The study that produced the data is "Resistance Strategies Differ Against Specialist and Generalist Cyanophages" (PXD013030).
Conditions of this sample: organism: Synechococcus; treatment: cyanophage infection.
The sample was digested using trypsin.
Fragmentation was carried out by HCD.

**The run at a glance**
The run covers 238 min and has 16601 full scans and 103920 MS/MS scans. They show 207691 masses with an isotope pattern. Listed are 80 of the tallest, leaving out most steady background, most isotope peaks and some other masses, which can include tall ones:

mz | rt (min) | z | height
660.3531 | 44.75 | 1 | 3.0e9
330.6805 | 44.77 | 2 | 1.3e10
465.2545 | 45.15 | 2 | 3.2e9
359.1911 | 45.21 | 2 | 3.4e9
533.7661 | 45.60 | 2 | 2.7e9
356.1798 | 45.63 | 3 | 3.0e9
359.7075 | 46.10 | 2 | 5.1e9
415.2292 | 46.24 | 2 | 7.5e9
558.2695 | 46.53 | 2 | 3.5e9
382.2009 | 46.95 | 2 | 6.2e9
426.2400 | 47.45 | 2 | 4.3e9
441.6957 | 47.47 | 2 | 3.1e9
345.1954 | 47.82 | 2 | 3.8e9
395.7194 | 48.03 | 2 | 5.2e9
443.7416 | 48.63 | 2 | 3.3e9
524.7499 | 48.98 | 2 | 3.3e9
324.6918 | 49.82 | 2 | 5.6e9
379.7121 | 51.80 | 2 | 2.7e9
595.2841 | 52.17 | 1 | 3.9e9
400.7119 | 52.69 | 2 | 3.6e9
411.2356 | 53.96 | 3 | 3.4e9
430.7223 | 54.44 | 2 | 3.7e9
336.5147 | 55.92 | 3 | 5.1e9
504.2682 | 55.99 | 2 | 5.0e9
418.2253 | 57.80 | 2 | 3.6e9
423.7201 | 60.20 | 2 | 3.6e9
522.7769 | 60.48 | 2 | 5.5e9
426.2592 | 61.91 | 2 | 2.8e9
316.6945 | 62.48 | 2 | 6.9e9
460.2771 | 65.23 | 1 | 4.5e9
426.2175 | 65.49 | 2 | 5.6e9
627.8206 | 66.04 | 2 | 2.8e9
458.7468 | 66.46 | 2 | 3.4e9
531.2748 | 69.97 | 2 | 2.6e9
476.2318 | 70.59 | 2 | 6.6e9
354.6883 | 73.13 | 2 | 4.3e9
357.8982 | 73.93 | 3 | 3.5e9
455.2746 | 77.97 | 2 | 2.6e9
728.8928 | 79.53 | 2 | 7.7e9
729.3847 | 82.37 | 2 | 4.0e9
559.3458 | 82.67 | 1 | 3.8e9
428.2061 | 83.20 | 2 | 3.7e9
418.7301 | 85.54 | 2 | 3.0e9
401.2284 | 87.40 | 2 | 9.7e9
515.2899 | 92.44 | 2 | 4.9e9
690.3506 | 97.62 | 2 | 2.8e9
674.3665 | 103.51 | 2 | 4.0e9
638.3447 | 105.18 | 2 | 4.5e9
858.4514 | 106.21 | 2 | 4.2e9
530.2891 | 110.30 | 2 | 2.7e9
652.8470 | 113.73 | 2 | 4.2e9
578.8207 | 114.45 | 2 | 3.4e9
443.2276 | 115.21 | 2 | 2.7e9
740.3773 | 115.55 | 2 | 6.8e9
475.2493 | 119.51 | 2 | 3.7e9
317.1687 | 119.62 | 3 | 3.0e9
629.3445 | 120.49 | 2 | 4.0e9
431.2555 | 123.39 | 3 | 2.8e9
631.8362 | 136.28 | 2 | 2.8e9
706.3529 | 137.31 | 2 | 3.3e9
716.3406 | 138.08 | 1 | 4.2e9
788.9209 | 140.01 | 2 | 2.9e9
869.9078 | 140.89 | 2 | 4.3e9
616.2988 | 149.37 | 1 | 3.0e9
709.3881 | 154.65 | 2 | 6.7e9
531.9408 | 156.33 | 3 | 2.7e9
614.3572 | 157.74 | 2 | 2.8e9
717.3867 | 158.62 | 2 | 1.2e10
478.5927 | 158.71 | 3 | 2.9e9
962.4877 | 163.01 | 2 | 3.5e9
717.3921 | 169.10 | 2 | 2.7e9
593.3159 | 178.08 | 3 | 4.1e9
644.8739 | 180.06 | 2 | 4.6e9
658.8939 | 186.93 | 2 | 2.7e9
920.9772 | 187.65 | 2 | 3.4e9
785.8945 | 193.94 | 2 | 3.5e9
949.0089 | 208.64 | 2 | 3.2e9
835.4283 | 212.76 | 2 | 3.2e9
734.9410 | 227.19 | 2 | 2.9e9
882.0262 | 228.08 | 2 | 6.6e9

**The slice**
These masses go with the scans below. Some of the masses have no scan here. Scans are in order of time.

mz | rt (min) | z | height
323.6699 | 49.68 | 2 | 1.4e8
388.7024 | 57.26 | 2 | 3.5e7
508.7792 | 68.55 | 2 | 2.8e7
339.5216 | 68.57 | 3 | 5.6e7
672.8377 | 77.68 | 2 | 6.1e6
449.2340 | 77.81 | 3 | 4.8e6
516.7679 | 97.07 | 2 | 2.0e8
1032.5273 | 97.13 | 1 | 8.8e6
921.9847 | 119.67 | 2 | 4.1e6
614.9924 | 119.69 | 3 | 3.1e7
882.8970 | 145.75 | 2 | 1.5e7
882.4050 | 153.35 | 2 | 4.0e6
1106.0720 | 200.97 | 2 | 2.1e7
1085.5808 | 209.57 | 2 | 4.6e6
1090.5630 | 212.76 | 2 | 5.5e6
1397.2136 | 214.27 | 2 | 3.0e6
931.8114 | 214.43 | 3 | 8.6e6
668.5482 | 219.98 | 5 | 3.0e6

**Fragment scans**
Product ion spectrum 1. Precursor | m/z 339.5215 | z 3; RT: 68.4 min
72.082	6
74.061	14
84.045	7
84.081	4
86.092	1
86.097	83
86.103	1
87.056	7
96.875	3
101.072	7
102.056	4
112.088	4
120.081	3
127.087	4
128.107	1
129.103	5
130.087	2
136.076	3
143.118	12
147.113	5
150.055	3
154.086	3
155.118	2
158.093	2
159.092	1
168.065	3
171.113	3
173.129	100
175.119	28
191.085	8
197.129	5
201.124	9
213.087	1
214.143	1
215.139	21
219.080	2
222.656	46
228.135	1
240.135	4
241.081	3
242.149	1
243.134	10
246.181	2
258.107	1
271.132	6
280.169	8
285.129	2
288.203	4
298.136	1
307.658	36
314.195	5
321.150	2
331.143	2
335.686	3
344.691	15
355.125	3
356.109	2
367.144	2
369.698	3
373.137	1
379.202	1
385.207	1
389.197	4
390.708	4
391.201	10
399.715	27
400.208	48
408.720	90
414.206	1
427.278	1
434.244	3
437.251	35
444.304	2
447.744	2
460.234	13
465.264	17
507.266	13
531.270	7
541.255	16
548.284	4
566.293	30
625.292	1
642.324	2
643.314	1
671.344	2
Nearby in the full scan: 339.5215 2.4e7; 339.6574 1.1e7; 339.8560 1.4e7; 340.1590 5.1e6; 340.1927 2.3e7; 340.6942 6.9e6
Peak annotations: 84.05: imm E-H2O, 86.10: imm L/I, 101.07: imm Q, 102.06: imm E, 112.09: imm R-NH3, 158.09: y1-NH3, 173.13: a2, 175.12: y1, 201.12: b2, 214.14: y3-NH3^2, 222.66: y3^2, 242.15: internal LQ, 258.11: internal QE, 280.17: y4^2, 314.20: y2-NH3, 335.69: y5-H2O^2, 344.69: y5^2, 355.13: internal QED-H2O, 373.14: internal QED, 399.72: y6-H2O^2, 400.21: y6-NH3^2, 408.72: y6^2, 427.28: y3-NH3, 444.30: y3, 465.26: y7^2, 671.34: y5-NH3
Candidate peptides:
1. SLQEDLRR (prob. 99%)

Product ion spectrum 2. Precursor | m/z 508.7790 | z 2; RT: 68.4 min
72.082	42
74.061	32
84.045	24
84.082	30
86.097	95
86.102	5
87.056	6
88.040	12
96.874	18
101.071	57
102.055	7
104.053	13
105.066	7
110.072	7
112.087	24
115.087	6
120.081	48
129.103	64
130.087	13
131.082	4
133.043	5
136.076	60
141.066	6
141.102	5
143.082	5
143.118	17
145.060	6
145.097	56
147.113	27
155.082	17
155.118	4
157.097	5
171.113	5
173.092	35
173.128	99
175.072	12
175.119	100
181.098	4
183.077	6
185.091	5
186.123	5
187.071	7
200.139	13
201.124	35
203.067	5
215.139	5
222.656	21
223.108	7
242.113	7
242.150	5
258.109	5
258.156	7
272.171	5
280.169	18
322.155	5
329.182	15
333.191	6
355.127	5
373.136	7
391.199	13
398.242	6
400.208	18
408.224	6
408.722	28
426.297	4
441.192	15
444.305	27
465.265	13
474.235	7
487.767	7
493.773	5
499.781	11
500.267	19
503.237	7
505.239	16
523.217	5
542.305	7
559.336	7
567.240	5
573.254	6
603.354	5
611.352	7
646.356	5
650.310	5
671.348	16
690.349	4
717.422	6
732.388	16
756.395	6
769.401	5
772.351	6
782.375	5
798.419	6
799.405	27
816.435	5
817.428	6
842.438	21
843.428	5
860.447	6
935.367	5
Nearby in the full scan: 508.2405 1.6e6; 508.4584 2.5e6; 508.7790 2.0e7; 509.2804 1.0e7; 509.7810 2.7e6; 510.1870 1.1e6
The same neutral mass as scan 1, at another charge and at about the same time. Shared peaks include scan 1's b2, y1, y3, y4^2, y6^2 and y7^2.
Peak annotations: 84.05: imm E-H2O, 86.10: imm L/I, 88.04: imm D, 101.07: imm Q, 102.06: imm E, 112.09: imm R-NH3, 173.13: a2, 175.12: y1, 201.12: b2, 280.17: y4^2, 329.18: b3, 355.13: internal QED-H2O, 373.14: internal QED, 400.21: y6-NH3^2, 408.72: y6^2, 426.30: y3-H2O, 444.31: y3, 465.27: y7^2, 500.27: prec-NH3^2, 542.31: y4-NH3, 559.34: y4, 573.25: b5, 671.35: y5-NH3, 798.42: y6-H2O, 799.41: y6-NH3, 816.44: y6, 842.44: b7
Candidate peptides:
1. SLQEDLRR (prob. 98%)

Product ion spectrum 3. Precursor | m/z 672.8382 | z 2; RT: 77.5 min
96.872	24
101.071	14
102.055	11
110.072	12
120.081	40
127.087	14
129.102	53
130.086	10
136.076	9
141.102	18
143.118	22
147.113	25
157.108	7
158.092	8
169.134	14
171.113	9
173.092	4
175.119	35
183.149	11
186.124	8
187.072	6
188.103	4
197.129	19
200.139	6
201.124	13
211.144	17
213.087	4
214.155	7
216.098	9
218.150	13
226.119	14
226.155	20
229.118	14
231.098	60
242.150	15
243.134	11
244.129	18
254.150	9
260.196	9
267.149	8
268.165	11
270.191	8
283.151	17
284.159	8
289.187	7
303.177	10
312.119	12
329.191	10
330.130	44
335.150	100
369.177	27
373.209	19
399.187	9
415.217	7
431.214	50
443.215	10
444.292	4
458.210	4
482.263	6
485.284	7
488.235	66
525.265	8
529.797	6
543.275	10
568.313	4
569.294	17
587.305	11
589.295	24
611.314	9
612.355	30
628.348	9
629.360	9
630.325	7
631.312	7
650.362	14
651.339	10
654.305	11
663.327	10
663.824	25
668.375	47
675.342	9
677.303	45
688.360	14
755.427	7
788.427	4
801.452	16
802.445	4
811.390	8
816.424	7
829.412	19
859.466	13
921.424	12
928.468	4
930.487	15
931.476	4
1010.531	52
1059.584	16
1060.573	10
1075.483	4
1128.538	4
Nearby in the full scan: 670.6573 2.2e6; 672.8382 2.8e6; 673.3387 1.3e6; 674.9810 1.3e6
Peak annotations: 157.11: y1-H2O, 158.09: y1-NH3, 175.12: y1, 270.19: b2, 284.16: internal PVS, 335.15: y2, 399.19: internal PVSN[+0.9840], 650.36: b6-H2O, 651.34: b6-NH3, 668.38: b6, 677.30: y6, 1010.53: b10, 1075.48: y10
Candidate peptides:
1. RIPVSN[+0.9840]GGIDC[+57.0215]R (prob. 40%)

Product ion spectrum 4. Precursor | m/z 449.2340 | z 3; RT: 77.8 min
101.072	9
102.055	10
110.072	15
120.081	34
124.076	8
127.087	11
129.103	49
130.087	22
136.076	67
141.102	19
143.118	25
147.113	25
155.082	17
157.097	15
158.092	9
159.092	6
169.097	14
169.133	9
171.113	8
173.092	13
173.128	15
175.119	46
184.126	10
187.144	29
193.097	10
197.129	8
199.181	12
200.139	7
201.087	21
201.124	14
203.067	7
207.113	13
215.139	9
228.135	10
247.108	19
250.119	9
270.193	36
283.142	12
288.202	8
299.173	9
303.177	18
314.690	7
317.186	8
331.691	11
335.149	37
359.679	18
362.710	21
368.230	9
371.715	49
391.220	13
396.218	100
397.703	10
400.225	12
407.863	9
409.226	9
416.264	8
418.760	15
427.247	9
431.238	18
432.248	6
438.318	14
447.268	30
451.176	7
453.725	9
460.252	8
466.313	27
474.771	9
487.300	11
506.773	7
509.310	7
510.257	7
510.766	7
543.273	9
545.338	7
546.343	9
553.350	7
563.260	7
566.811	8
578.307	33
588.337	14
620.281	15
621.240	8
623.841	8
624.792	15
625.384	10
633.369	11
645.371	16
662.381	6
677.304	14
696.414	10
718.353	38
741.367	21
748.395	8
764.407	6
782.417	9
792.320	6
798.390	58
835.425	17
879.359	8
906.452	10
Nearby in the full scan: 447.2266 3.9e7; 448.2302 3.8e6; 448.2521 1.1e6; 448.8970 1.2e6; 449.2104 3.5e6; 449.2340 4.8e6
Peak annotations: 127.09: b2-NH3^2, 158.09: y1-NH3, 175.12: y1, 184.13: b3^2, 270.19: b2, 335.15: y2, 362.71: b7^2, 391.22: b8^2, 438.32: a4, 466.31: b4, 553.35: b5, 563.26: y4, 620.28: y5, 677.30: y6, 764.41: b8-NH3
Candidate peptides:
1. RIPVSNGGIDC[+57.0215]R picked at isotope +2 (prob. 70%)
2. RIPVSN[+0.9840]GGIDC[+57.0215]R picked at isotope +1 (prob. 30%)

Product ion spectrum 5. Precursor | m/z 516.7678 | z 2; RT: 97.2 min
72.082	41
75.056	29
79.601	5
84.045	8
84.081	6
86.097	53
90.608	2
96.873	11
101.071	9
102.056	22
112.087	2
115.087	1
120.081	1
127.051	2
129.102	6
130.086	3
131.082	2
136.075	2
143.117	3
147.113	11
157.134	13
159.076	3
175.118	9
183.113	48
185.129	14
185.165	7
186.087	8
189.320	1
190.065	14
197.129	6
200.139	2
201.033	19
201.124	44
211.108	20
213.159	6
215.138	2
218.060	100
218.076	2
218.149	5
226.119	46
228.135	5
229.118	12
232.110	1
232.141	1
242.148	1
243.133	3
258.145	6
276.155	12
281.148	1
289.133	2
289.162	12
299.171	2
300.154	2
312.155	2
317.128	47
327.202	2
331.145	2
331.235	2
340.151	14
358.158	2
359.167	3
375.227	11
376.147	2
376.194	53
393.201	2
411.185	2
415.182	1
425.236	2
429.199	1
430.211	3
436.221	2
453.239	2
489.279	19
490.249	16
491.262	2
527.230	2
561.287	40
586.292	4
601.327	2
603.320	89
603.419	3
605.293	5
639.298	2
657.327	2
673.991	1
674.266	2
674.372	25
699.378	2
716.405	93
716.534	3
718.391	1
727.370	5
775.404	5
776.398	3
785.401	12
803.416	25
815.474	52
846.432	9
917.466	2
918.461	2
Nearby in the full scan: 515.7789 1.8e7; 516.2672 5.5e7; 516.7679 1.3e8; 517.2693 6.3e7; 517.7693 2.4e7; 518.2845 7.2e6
Peak annotations: 72.08: imm V, 86.10: imm L/I, 112.09: imm R-NH3, 175.12: y1, 183.11: internal IS-H2O, 185.17: internal VI-CO, 190.07: a2, 200.14: internal IN-CO, 201.12: internal IS, 213.16: internal VI, 218.06: b2, 228.14: internal IN, 232.14: y2, 258.15: internal ISG, 289.13: a3, 289.16: y3, 317.13: b3, 327.20: internal VIN, 359.17: y4-NH3, 376.19: y4, 430.21: b4, 489.28: y5, 527.23: b5-NH3, 586.29: y6-NH3, 603.32: y6, 699.38: y7-NH3, 716.41: y7, 815.47: y8
Candidate peptides:
1. GC[+57.0215]VINISGGR (prob. 99%)

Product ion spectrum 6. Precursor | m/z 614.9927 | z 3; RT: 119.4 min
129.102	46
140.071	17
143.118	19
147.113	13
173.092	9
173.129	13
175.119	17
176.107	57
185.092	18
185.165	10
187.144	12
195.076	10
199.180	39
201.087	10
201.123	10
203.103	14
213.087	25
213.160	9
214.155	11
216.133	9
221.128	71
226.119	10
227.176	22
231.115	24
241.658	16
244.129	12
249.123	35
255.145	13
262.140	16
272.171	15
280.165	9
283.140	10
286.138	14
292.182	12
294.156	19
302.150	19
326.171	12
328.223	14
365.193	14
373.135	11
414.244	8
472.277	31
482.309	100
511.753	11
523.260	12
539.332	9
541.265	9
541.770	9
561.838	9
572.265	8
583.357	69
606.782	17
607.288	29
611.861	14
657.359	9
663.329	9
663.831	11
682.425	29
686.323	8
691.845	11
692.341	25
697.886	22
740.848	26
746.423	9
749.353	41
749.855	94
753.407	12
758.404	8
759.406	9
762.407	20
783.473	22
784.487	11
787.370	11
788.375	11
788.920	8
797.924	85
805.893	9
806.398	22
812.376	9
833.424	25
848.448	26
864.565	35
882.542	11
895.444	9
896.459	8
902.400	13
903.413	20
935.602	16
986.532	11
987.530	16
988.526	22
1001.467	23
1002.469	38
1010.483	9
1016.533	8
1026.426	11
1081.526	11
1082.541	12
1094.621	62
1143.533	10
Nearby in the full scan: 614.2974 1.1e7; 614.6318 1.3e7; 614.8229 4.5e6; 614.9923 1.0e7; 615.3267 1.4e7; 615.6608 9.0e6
Peak annotations: 175.12: y1, 221.13: a2, 231.12: b2-H2O, 241.66: y4^2, 249.12: b2, 255.15: y2-NH3, 272.17: y2, 292.18: y5^2, 302.15: b3-H2O, 373.14: internal AEGD, 482.31: y4, 572.27: b11-H2O^2, 583.36: y5, 611.86: y11^2, 682.43: y6, 697.89: y13^2, 749.35: b7, 753.41: y14-H2O^2, 762.41: y14^2, 783.47: y7, 788.92: y15-H2O^2, 797.92: y15^2, 848.45: y16^2, 882.54: y8, 1094.62: y10, 1143.53: b11-H2O
Candidate peptides:
1. FTAEGDKPDVTVTPIPR (prob. 99%)

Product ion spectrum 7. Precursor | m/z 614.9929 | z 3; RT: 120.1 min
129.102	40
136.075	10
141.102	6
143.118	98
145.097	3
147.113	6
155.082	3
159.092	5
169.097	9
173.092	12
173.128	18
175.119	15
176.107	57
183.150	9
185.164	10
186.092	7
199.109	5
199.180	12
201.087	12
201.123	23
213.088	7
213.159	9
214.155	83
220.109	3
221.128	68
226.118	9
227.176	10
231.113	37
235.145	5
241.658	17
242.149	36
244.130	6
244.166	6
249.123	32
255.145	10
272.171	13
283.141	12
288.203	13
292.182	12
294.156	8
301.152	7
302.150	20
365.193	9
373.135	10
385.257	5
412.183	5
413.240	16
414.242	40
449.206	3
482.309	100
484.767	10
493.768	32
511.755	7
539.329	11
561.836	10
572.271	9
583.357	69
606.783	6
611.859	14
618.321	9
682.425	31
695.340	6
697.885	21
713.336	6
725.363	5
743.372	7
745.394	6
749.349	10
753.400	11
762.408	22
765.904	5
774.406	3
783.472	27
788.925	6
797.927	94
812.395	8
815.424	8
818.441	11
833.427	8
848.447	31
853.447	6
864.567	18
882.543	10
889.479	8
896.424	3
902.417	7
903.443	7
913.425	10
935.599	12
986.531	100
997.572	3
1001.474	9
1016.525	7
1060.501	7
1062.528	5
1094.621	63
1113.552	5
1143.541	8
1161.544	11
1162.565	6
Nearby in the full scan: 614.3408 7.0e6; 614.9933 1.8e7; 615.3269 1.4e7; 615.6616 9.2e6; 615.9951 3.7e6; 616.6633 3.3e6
The same precursor as scan 6. The peaks in common include scan 6's y7, y8, y10, y11^2, y13^2, y14^2, y15^2 and y16^2.
Peak annotations: 145.10: internal TA-CO, 155.08: internal TA-H2O, 173.09: internal TA, 173.13: internal VT-CO, 175.12: y1, 199.11: internal TP, 201.09: internal AE, 201.12: internal VT, 213.09: internal PD, 221.13: a2, 231.11: b2-H2O, 241.66: y4^2, 244.13: internal DK, 249.12: b2, 255.15: y2-NH3, 272.17: y2, 292.18: y5^2, 301.15: internal GDK, 302.15: b3-H2O, 373.14: internal AEGD, 385.26: y3, 449.21: b4, 482.31: y4, 572.27: b11-H2O^2, 583.36: y5, 611.86: y11^2, 682.43: y6, 697.89: y13^2, 749.35: b7, 753.40: y14-H2O^2, 762.41: y14^2, 783.47: y7, 788.93: y15-H2O^2, 797.93: y15^2, 848.45: y16^2, 882.54: y8, 997.57: y9, 1060.50: b10, 1094.62: y10, 1143.54: b11-H2O, 1161.54: b11
Candidate peptides:
1. FTAEGDKPDVTVTPIPR (prob. 99%)

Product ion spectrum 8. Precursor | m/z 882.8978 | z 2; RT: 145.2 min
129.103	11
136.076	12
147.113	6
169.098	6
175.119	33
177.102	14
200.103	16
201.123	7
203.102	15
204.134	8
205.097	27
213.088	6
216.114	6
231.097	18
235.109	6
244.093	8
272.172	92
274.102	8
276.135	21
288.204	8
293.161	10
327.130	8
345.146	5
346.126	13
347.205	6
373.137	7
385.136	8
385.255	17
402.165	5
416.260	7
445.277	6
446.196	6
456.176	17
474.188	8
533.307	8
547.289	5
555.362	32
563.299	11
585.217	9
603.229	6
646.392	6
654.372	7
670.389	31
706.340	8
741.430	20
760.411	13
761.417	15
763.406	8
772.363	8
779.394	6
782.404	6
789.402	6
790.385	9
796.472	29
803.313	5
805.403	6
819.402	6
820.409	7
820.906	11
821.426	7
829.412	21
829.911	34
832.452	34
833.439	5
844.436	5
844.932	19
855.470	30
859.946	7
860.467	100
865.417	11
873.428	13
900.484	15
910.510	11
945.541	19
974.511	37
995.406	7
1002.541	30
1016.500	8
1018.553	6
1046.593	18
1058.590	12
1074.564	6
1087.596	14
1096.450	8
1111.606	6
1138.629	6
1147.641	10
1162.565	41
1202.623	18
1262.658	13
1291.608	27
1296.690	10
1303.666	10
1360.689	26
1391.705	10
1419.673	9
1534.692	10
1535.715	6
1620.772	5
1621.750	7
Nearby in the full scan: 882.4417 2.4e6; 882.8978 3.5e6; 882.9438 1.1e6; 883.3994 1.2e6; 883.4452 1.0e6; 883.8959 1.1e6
Peak annotations: 175.12: y1, 203.10: a2, 213.09: b2-H2O, 231.10: b2, 244.09: internal DGA, 272.17: y2, 346.13: b3, 373.14: internal EDGA, 385.14: b4-H2O, 385.26: y3, 456.18: b5-H2O, 474.19: b5, 555.36: y5, 585.22: b6-H2O, 603.23: b6, 670.39: y6, 741.43: y7, 855.47: y8, 1002.54: y9, 1162.57: y10, 1291.61: y11, 1419.67: y13, 1534.69: y14
Candidate peptides:
1. TEDGAEC[+57.0215]FNAN[+0.9840]GLIPR (prob. 99%)

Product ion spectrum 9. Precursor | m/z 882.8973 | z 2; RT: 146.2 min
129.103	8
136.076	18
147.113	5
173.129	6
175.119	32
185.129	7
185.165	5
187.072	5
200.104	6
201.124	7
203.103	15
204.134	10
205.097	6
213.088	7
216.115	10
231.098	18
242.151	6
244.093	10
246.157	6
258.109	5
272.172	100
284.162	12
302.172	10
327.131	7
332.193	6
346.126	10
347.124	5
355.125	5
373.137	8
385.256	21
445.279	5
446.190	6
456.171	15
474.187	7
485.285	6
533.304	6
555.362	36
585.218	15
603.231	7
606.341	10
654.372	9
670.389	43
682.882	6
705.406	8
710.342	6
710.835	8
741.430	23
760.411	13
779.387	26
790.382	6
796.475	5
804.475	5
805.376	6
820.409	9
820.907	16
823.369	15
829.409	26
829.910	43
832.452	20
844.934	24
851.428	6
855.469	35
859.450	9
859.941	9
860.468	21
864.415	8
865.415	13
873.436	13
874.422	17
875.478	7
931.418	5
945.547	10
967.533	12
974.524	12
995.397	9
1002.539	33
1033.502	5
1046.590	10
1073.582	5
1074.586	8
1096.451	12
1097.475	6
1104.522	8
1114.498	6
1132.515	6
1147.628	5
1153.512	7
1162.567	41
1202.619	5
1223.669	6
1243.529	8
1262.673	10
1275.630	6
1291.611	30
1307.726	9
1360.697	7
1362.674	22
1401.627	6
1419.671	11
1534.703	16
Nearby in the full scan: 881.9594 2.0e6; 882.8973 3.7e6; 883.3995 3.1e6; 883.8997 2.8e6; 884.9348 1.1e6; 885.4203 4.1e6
Same precursor as scan 8. Shared peaks include scan 8's y6, y7, y8, y9, y10, y11, y13 and y14.
Peak annotations: 175.12: y1, 187.07: internal AN[+0.9840], 203.10: a2, 213.09: b2-H2O, 231.10: b2, 244.09: internal DGA, 258.11: internal GAE, 272.17: y2, 346.13: b3, 373.14: internal EDGA, 385.26: y3, 446.19: a5, 456.17: b5-H2O, 474.19: b5, 555.36: y5, 585.22: b6-H2O, 603.23: b6, 670.39: y6, 710.34: y13^2, 741.43: y7, 823.37: y15-H2O^2, 855.47: y8, 1002.54: y9, 1162.57: y10, 1291.61: y11, 1419.67: y13, 1534.70: y14
Candidate peptides:
1. TEDGAEC[+57.0215]FNAN[+0.9840]GLIPR (prob. 99%)

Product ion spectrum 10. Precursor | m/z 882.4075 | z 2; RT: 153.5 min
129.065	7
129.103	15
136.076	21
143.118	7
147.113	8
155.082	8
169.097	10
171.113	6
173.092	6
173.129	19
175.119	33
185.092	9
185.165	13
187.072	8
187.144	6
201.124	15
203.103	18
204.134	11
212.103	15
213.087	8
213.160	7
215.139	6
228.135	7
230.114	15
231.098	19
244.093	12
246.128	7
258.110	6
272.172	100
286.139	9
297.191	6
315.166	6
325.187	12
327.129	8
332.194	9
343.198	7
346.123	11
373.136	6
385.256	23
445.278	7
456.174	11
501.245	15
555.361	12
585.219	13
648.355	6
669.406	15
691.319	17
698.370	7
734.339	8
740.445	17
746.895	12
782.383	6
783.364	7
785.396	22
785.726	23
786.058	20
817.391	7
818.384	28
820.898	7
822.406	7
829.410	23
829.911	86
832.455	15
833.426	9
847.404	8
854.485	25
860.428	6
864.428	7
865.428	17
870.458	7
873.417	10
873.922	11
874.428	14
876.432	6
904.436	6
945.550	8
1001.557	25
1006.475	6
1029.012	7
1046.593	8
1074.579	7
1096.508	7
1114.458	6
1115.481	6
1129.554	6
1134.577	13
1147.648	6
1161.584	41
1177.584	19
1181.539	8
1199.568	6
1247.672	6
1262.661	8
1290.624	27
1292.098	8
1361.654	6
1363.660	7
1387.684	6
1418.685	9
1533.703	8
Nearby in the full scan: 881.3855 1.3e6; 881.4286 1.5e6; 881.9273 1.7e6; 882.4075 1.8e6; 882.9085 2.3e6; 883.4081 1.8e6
Relative to scan 9, this peptide measures about 0.98 Da lighter. Shared peaks include scan 9's b2, b3, y1, y2, y3 and y5. Moved by the same mass: scan 9's y6 to 669.41, y7 to 740.45, y8 to 854.49, y9 to 1001.56, y10 to 1161.58.
Peak annotations: 175.12: y1, 203.10: a2, 213.09: b2-H2O, 231.10: b2, 244.09: internal DGA, 258.11: internal GAE, 272.17: y2, 346.12: b3, 373.14: internal EDGA, 385.26: y3, 456.17: b5-H2O, 555.36: y5, 585.22: b6-H2O, 669.41: y6, 740.45: y7, 854.49: y8, 1001.56: y9, 1161.58: y10, 1290.62: y11, 1361.65: y12, 1418.69: y13, 1533.70: y14
Candidate peptides:
1. TEDGAEC[+57.0215]FNANGLIPR (prob. 99%)

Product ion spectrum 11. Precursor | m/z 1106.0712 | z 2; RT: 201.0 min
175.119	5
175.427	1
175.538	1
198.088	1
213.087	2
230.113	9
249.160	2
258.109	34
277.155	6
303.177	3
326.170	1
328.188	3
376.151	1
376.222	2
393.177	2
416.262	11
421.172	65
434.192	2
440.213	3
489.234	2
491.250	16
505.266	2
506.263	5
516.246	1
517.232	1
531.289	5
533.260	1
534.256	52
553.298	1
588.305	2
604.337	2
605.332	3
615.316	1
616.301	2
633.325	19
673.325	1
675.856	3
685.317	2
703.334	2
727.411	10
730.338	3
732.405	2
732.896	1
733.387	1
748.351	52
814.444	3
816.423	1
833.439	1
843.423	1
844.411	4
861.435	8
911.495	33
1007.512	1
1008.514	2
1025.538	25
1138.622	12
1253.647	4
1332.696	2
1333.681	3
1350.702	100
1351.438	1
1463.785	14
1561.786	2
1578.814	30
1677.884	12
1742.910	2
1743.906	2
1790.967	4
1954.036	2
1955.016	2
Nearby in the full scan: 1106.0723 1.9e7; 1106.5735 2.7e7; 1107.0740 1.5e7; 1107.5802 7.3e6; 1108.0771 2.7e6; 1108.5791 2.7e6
Peak annotations: 175.12: y1, 213.09: internal PD, 230.11: a2, 249.16: internal YL-CO, 258.11: b2, 277.16: internal YL, 303.18: y2, 326.17: internal DLP, 328.19: internal LVD, 376.22: internal YLV, 393.18: a3, 416.26: y3, 421.17: b3, 440.21: internal PDIN, 491.25: internal YLVD, 505.27: internal EYLV, 506.26: a4, 516.25: b4-H2O, 531.29: y4, 534.26: b4, 553.30: internal PVDLQ, 605.33: a5, 615.32: b5-H2O, 633.33: b5, 675.86: y12^2, 727.41: y6, 730.34: b6-H2O, 748.35: b6, 814.44: y7, 833.44: a7, 843.42: b7-H2O, 861.44: b7, 911.50: y8, 1008.51: y9-NH3, 1025.54: y9, 1138.62: y10, 1253.65: y11, 1332.70: y12-H2O, 1333.68: y12-NH3, 1350.70: y12, 1463.79: y13, 1561.79: y14-NH3, 1578.81: y14, 1677.88: y15, 1790.97: y16, 1954.04: y17
Candidate peptides:
1. [+57.0215]-AEYLVDLPDINPSPVDLQR (prob. 40%)
2. AE[+57.0215]YLVDLPDINPSPVDLQR (prob. 25%)

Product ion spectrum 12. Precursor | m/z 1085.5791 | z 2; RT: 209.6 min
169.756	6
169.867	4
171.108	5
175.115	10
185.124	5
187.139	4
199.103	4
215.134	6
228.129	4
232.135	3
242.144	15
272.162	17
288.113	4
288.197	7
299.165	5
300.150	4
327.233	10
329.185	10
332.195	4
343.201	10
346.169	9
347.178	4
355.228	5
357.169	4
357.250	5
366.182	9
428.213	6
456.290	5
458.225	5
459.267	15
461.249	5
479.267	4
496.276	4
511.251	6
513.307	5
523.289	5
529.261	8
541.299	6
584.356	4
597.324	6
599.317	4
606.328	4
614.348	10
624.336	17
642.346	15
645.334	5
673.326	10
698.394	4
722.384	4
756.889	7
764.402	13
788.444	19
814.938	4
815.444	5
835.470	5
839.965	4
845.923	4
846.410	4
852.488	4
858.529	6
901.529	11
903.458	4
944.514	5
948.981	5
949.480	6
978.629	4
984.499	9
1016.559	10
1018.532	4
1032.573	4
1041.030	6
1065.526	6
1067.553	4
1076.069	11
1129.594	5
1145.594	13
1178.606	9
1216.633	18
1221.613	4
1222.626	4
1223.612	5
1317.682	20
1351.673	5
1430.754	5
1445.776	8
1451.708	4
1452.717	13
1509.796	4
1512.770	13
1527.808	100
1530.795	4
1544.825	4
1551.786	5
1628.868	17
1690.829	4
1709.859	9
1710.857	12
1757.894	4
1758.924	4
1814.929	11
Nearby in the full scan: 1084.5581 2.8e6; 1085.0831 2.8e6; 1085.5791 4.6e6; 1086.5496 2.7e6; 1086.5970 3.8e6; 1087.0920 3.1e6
Peak annotations: 355.23: b4, 456.29: y4, 513.31: a6, 523.29: b6-H2O, 541.30: b6, 584.36: y5, 614.35: a7, 624.34: b7-H2O, 642.35: b7, 764.40: y14^2, 788.44: y7, 814.94: y15^2, 815.44: y15^2 isotope, 852.49: b9, 901.53: y8, 984.50: y19-NH3^2, 1016.56: y9, 1076.07: prec-H2O^2, 1145.59: y10, 1216.63: y11, 1317.68: y12, 1430.75: y13, 1509.80: y14-H2O, 1527.81: y14, 1628.87: y15, 1757.89: y16, 1814.93: y17
Candidate peptides:
1. LAGLGETPLTAEDIGFQLAPR picked at isotope +1 (prob. 99%)

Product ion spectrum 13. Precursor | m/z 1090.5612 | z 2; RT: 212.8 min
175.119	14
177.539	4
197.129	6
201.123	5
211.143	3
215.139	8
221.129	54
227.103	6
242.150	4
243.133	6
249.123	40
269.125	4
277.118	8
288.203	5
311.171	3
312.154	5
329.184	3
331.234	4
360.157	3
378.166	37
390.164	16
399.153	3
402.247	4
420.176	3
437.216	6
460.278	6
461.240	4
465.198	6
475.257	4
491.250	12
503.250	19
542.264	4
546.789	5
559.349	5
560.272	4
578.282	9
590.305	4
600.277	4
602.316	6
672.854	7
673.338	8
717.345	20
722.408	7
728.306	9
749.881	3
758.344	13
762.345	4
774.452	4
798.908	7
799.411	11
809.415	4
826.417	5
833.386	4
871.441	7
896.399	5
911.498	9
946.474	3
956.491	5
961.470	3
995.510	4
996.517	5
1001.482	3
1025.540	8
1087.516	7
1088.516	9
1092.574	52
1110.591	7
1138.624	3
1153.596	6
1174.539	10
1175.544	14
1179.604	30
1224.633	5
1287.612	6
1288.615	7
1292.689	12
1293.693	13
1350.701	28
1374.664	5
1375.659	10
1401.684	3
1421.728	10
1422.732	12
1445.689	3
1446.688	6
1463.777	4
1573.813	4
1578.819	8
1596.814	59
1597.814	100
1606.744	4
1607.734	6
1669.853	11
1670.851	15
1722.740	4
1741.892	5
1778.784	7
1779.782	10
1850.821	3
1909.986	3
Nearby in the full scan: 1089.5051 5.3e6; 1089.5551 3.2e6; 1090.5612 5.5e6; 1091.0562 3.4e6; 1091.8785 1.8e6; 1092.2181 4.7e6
Peak annotations: 175.12: y1, 227.10: b2, 390.16: b3, 475.26: a4, 503.25: b4, 602.32: b5, 717.35: b6, 911.50: y8, 1025.54: y9, 1138.62: y10, 1350.70: y12, 1463.78: y13, 1578.82: y14
Candidate peptides:
1. [+26.0157]-AEYLVDLPDINPSPVDLQR (prob. 40%)

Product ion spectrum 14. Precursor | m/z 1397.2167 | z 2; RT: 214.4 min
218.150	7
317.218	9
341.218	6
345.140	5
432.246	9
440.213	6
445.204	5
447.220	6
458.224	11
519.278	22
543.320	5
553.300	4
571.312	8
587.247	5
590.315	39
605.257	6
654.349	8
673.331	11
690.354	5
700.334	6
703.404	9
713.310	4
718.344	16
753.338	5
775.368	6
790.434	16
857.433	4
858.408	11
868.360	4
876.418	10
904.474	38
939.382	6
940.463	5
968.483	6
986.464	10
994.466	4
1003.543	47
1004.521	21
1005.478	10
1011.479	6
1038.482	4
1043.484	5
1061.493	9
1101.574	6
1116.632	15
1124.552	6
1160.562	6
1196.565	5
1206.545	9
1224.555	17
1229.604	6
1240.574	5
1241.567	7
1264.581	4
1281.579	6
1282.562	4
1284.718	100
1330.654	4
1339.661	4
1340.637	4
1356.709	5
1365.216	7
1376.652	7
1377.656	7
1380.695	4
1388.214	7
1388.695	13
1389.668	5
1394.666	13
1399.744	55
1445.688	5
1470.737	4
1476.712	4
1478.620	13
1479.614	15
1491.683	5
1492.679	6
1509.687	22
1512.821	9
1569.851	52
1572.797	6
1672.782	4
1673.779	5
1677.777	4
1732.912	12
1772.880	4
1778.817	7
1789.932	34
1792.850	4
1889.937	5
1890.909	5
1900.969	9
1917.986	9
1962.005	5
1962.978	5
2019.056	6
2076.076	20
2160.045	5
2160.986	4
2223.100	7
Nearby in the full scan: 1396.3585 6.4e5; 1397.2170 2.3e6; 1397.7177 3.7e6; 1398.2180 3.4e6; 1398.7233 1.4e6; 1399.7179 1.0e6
Peak annotations: 218.15: y2, 317.22: y3, 345.14: internal SGEA, 432.25: y4, 440.21: b5-H2O, 458.22: b5, 519.28: y5, 553.30: b6-H2O, 571.31: b6, 590.32: y6, 654.35: b7-CH4SO, 690.35: a7, 700.33: b7-H2O, 703.40: y7, 718.34: b7, 775.37: b8, 790.43: y8, 858.41: b9-H2O, 876.42: b9, 904.47: y9, 986.46: b10-H2O, 1003.54: y10, 1043.48: b11-H2O, 1061.49: b11, 1116.63: y11, 1160.56: b12-CH4SO, 1196.57: a12, 1206.55: b12-H2O, 1224.56: b12, 1281.58: b13, 1284.72: y13, 1376.65: b14-H2O, 1377.66: b14-H2O isotope, 1388.21: prec-H2O^2, 1388.70: prec-NH3^2, 1394.67: b14, 1399.74: y14, 1445.69: b15-CH4SO, 1491.68: b15-H2O, 1492.68: b15-NH3, 1509.69: b15, 1512.82: y15, 1569.85: y16, 1677.78: b17, 1732.91: y17, 1789.93: y18, 1889.94: b19, 1900.97: y19-NH3, 1917.99: y19, 2019.06: y20, 2076.08: y21, 2223.10: y22
Candidate peptides:
1. LSGEALM[+15.9949]GTQGYGIDPAIVNSIASDVAK (prob. 90%)

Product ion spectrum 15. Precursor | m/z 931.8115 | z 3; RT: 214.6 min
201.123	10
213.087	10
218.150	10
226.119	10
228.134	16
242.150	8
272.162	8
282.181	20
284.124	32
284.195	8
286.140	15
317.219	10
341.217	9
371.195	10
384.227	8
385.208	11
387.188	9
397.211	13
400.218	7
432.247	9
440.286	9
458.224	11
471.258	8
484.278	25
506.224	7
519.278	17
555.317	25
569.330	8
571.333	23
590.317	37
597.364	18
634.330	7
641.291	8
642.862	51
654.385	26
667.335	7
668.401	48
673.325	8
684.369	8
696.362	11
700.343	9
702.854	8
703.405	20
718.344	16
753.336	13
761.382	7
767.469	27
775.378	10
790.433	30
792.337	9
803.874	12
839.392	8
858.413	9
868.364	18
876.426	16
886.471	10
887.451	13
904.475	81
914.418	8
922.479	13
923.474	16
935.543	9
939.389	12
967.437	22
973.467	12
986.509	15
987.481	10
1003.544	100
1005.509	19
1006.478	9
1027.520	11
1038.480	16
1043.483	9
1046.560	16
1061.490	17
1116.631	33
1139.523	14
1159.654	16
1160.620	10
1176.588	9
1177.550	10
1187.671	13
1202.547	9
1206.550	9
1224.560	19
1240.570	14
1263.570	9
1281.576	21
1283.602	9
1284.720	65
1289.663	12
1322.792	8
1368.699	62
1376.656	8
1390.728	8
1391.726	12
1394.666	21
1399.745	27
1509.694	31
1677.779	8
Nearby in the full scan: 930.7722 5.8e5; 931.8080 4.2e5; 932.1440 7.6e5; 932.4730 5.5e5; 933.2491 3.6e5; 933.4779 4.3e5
The same neutral mass as scan 14, in a different charge state and at about the same time. The peaks in common include scan 14's y6, y7, y8, y9, y10, y11, y13 and y14.
Peak annotations: 201.12: b2, 213.09: internal DP, 218.15: y2, 272.16: internal SIA, 282.18: internal PAI, 284.12: internal DPA, 284.20: internal AIV, 286.14: internal GID, 317.22: y3, 371.20: internal GEAL, 387.19: b4, 397.21: internal IDPA, 432.25: y4, 458.22: b5, 519.28: y5, 590.32: y6, 642.86: y13^2, 703.41: y7, 718.34: b7, 790.43: y8, 858.41: b9-H2O, 886.47: y9-H2O, 887.45: y9-NH3, 904.48: y9, 986.51: y10-NH3, 1003.54: y10, 1043.48: b11-H2O, 1061.49: b11, 1116.63: y11, 1187.67: y12, 1206.55: b12-H2O, 1224.56: b12, 1263.57: b13-H2O, 1281.58: b13, 1284.72: y13, 1376.66: b14-H2O, 1394.67: b14, 1399.75: y14, 1509.69: b15, 1677.78: b17
Candidate peptides:
1. LSGEALM[+15.9949]GTQGYGIDPAIVNSIASDVAK (prob. 90%)

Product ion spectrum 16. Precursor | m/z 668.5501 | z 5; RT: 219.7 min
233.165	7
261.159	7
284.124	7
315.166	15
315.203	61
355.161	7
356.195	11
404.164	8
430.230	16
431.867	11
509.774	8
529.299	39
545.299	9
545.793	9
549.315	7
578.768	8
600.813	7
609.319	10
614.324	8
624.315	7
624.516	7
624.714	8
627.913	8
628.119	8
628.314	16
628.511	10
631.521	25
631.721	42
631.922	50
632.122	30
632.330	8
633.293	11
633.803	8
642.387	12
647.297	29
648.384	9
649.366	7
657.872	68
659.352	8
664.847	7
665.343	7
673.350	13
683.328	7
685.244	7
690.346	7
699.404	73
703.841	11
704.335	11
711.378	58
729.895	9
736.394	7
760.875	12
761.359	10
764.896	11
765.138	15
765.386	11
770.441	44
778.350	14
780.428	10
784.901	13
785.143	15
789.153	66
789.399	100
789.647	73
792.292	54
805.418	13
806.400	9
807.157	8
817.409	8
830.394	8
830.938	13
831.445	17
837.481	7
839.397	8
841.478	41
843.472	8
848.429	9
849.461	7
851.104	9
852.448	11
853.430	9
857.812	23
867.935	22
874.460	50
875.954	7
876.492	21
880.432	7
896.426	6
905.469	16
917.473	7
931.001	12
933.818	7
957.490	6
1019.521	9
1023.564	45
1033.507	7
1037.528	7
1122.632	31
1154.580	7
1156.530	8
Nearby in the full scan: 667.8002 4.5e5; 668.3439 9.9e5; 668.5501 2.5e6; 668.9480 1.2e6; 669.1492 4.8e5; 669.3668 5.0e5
Peak annotations: 356.20: y6^2, 509.77: y9^2, 545.30: y10^2, 600.81: y11-NH3^2, 609.32: y11^2, 614.32: y5, 631.52: y29^5, 631.72: y29^5 isotope, 631.92: y29^5 2nd isotope, 632.12: y29^5 3rd isotope, 664.85: y12-NH3^2, 665.34: y12-NH3^2 isotope, 673.35: y12^2, 711.38: y6, 729.90: y13^2, 780.43: y14^2, 805.42: y22^3, 830.39: b16-H2O^2, 830.94: y15^2, 831.45: y15^2 isotope, 848.43: y7, 851.10: y23^3, 874.46: y16^2, 905.47: y8, 931.00: y17^2, 933.82: y25^3, 957.49: y26^3, 1019.52: y28^3
Candidate peptides:
1. IAPGEATFHSITDHISTTLQQALGHPPDNLR picked at isotope +1 (prob. 90%)

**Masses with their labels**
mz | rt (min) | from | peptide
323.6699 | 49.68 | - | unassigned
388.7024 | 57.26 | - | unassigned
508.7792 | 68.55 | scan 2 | SLQEDLRR
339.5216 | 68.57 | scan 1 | SLQEDLRR
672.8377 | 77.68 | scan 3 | RIPVSN[+0.9840]GGIDC[+57.0215]R (only a guess)
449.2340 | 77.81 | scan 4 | RIPVSNGGIDC[+57.0215]R picked at isotope +2 (uncertain)
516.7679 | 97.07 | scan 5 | GC[+57.0215]VINISGGR
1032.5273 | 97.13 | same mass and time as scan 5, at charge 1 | GC[+57.0215]VINISGGR
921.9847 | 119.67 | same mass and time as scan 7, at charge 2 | FTAEGDKPDVTVTPIPR
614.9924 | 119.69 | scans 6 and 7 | FTAEGDKPDVTVTPIPR
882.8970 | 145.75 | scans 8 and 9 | TEDGAEC[+57.0215]FNAN[+0.9840]GLIPR
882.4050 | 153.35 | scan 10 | TEDGAEC[+57.0215]FNANGLIPR
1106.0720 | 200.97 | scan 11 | [+57.0215]-AEYLVDLPDINPSPVDLQR (only a guess)
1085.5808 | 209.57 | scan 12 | LAGLGETPLTAEDIGFQLAPR picked at isotope +1
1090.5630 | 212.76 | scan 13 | [+26.0157]-AEYLVDLPDINPSPVDLQR (only a guess)
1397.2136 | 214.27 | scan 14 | LSGEALM[+15.9949]GTQGYGIDPAIVNSIASDVAK
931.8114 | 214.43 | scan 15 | LSGEALM[+15.9949]GTQGYGIDPAIVNSIASDVAK
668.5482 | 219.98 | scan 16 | IAPGEATFHSITDHISTTLQQALGHPPDNLR picked at isotope +1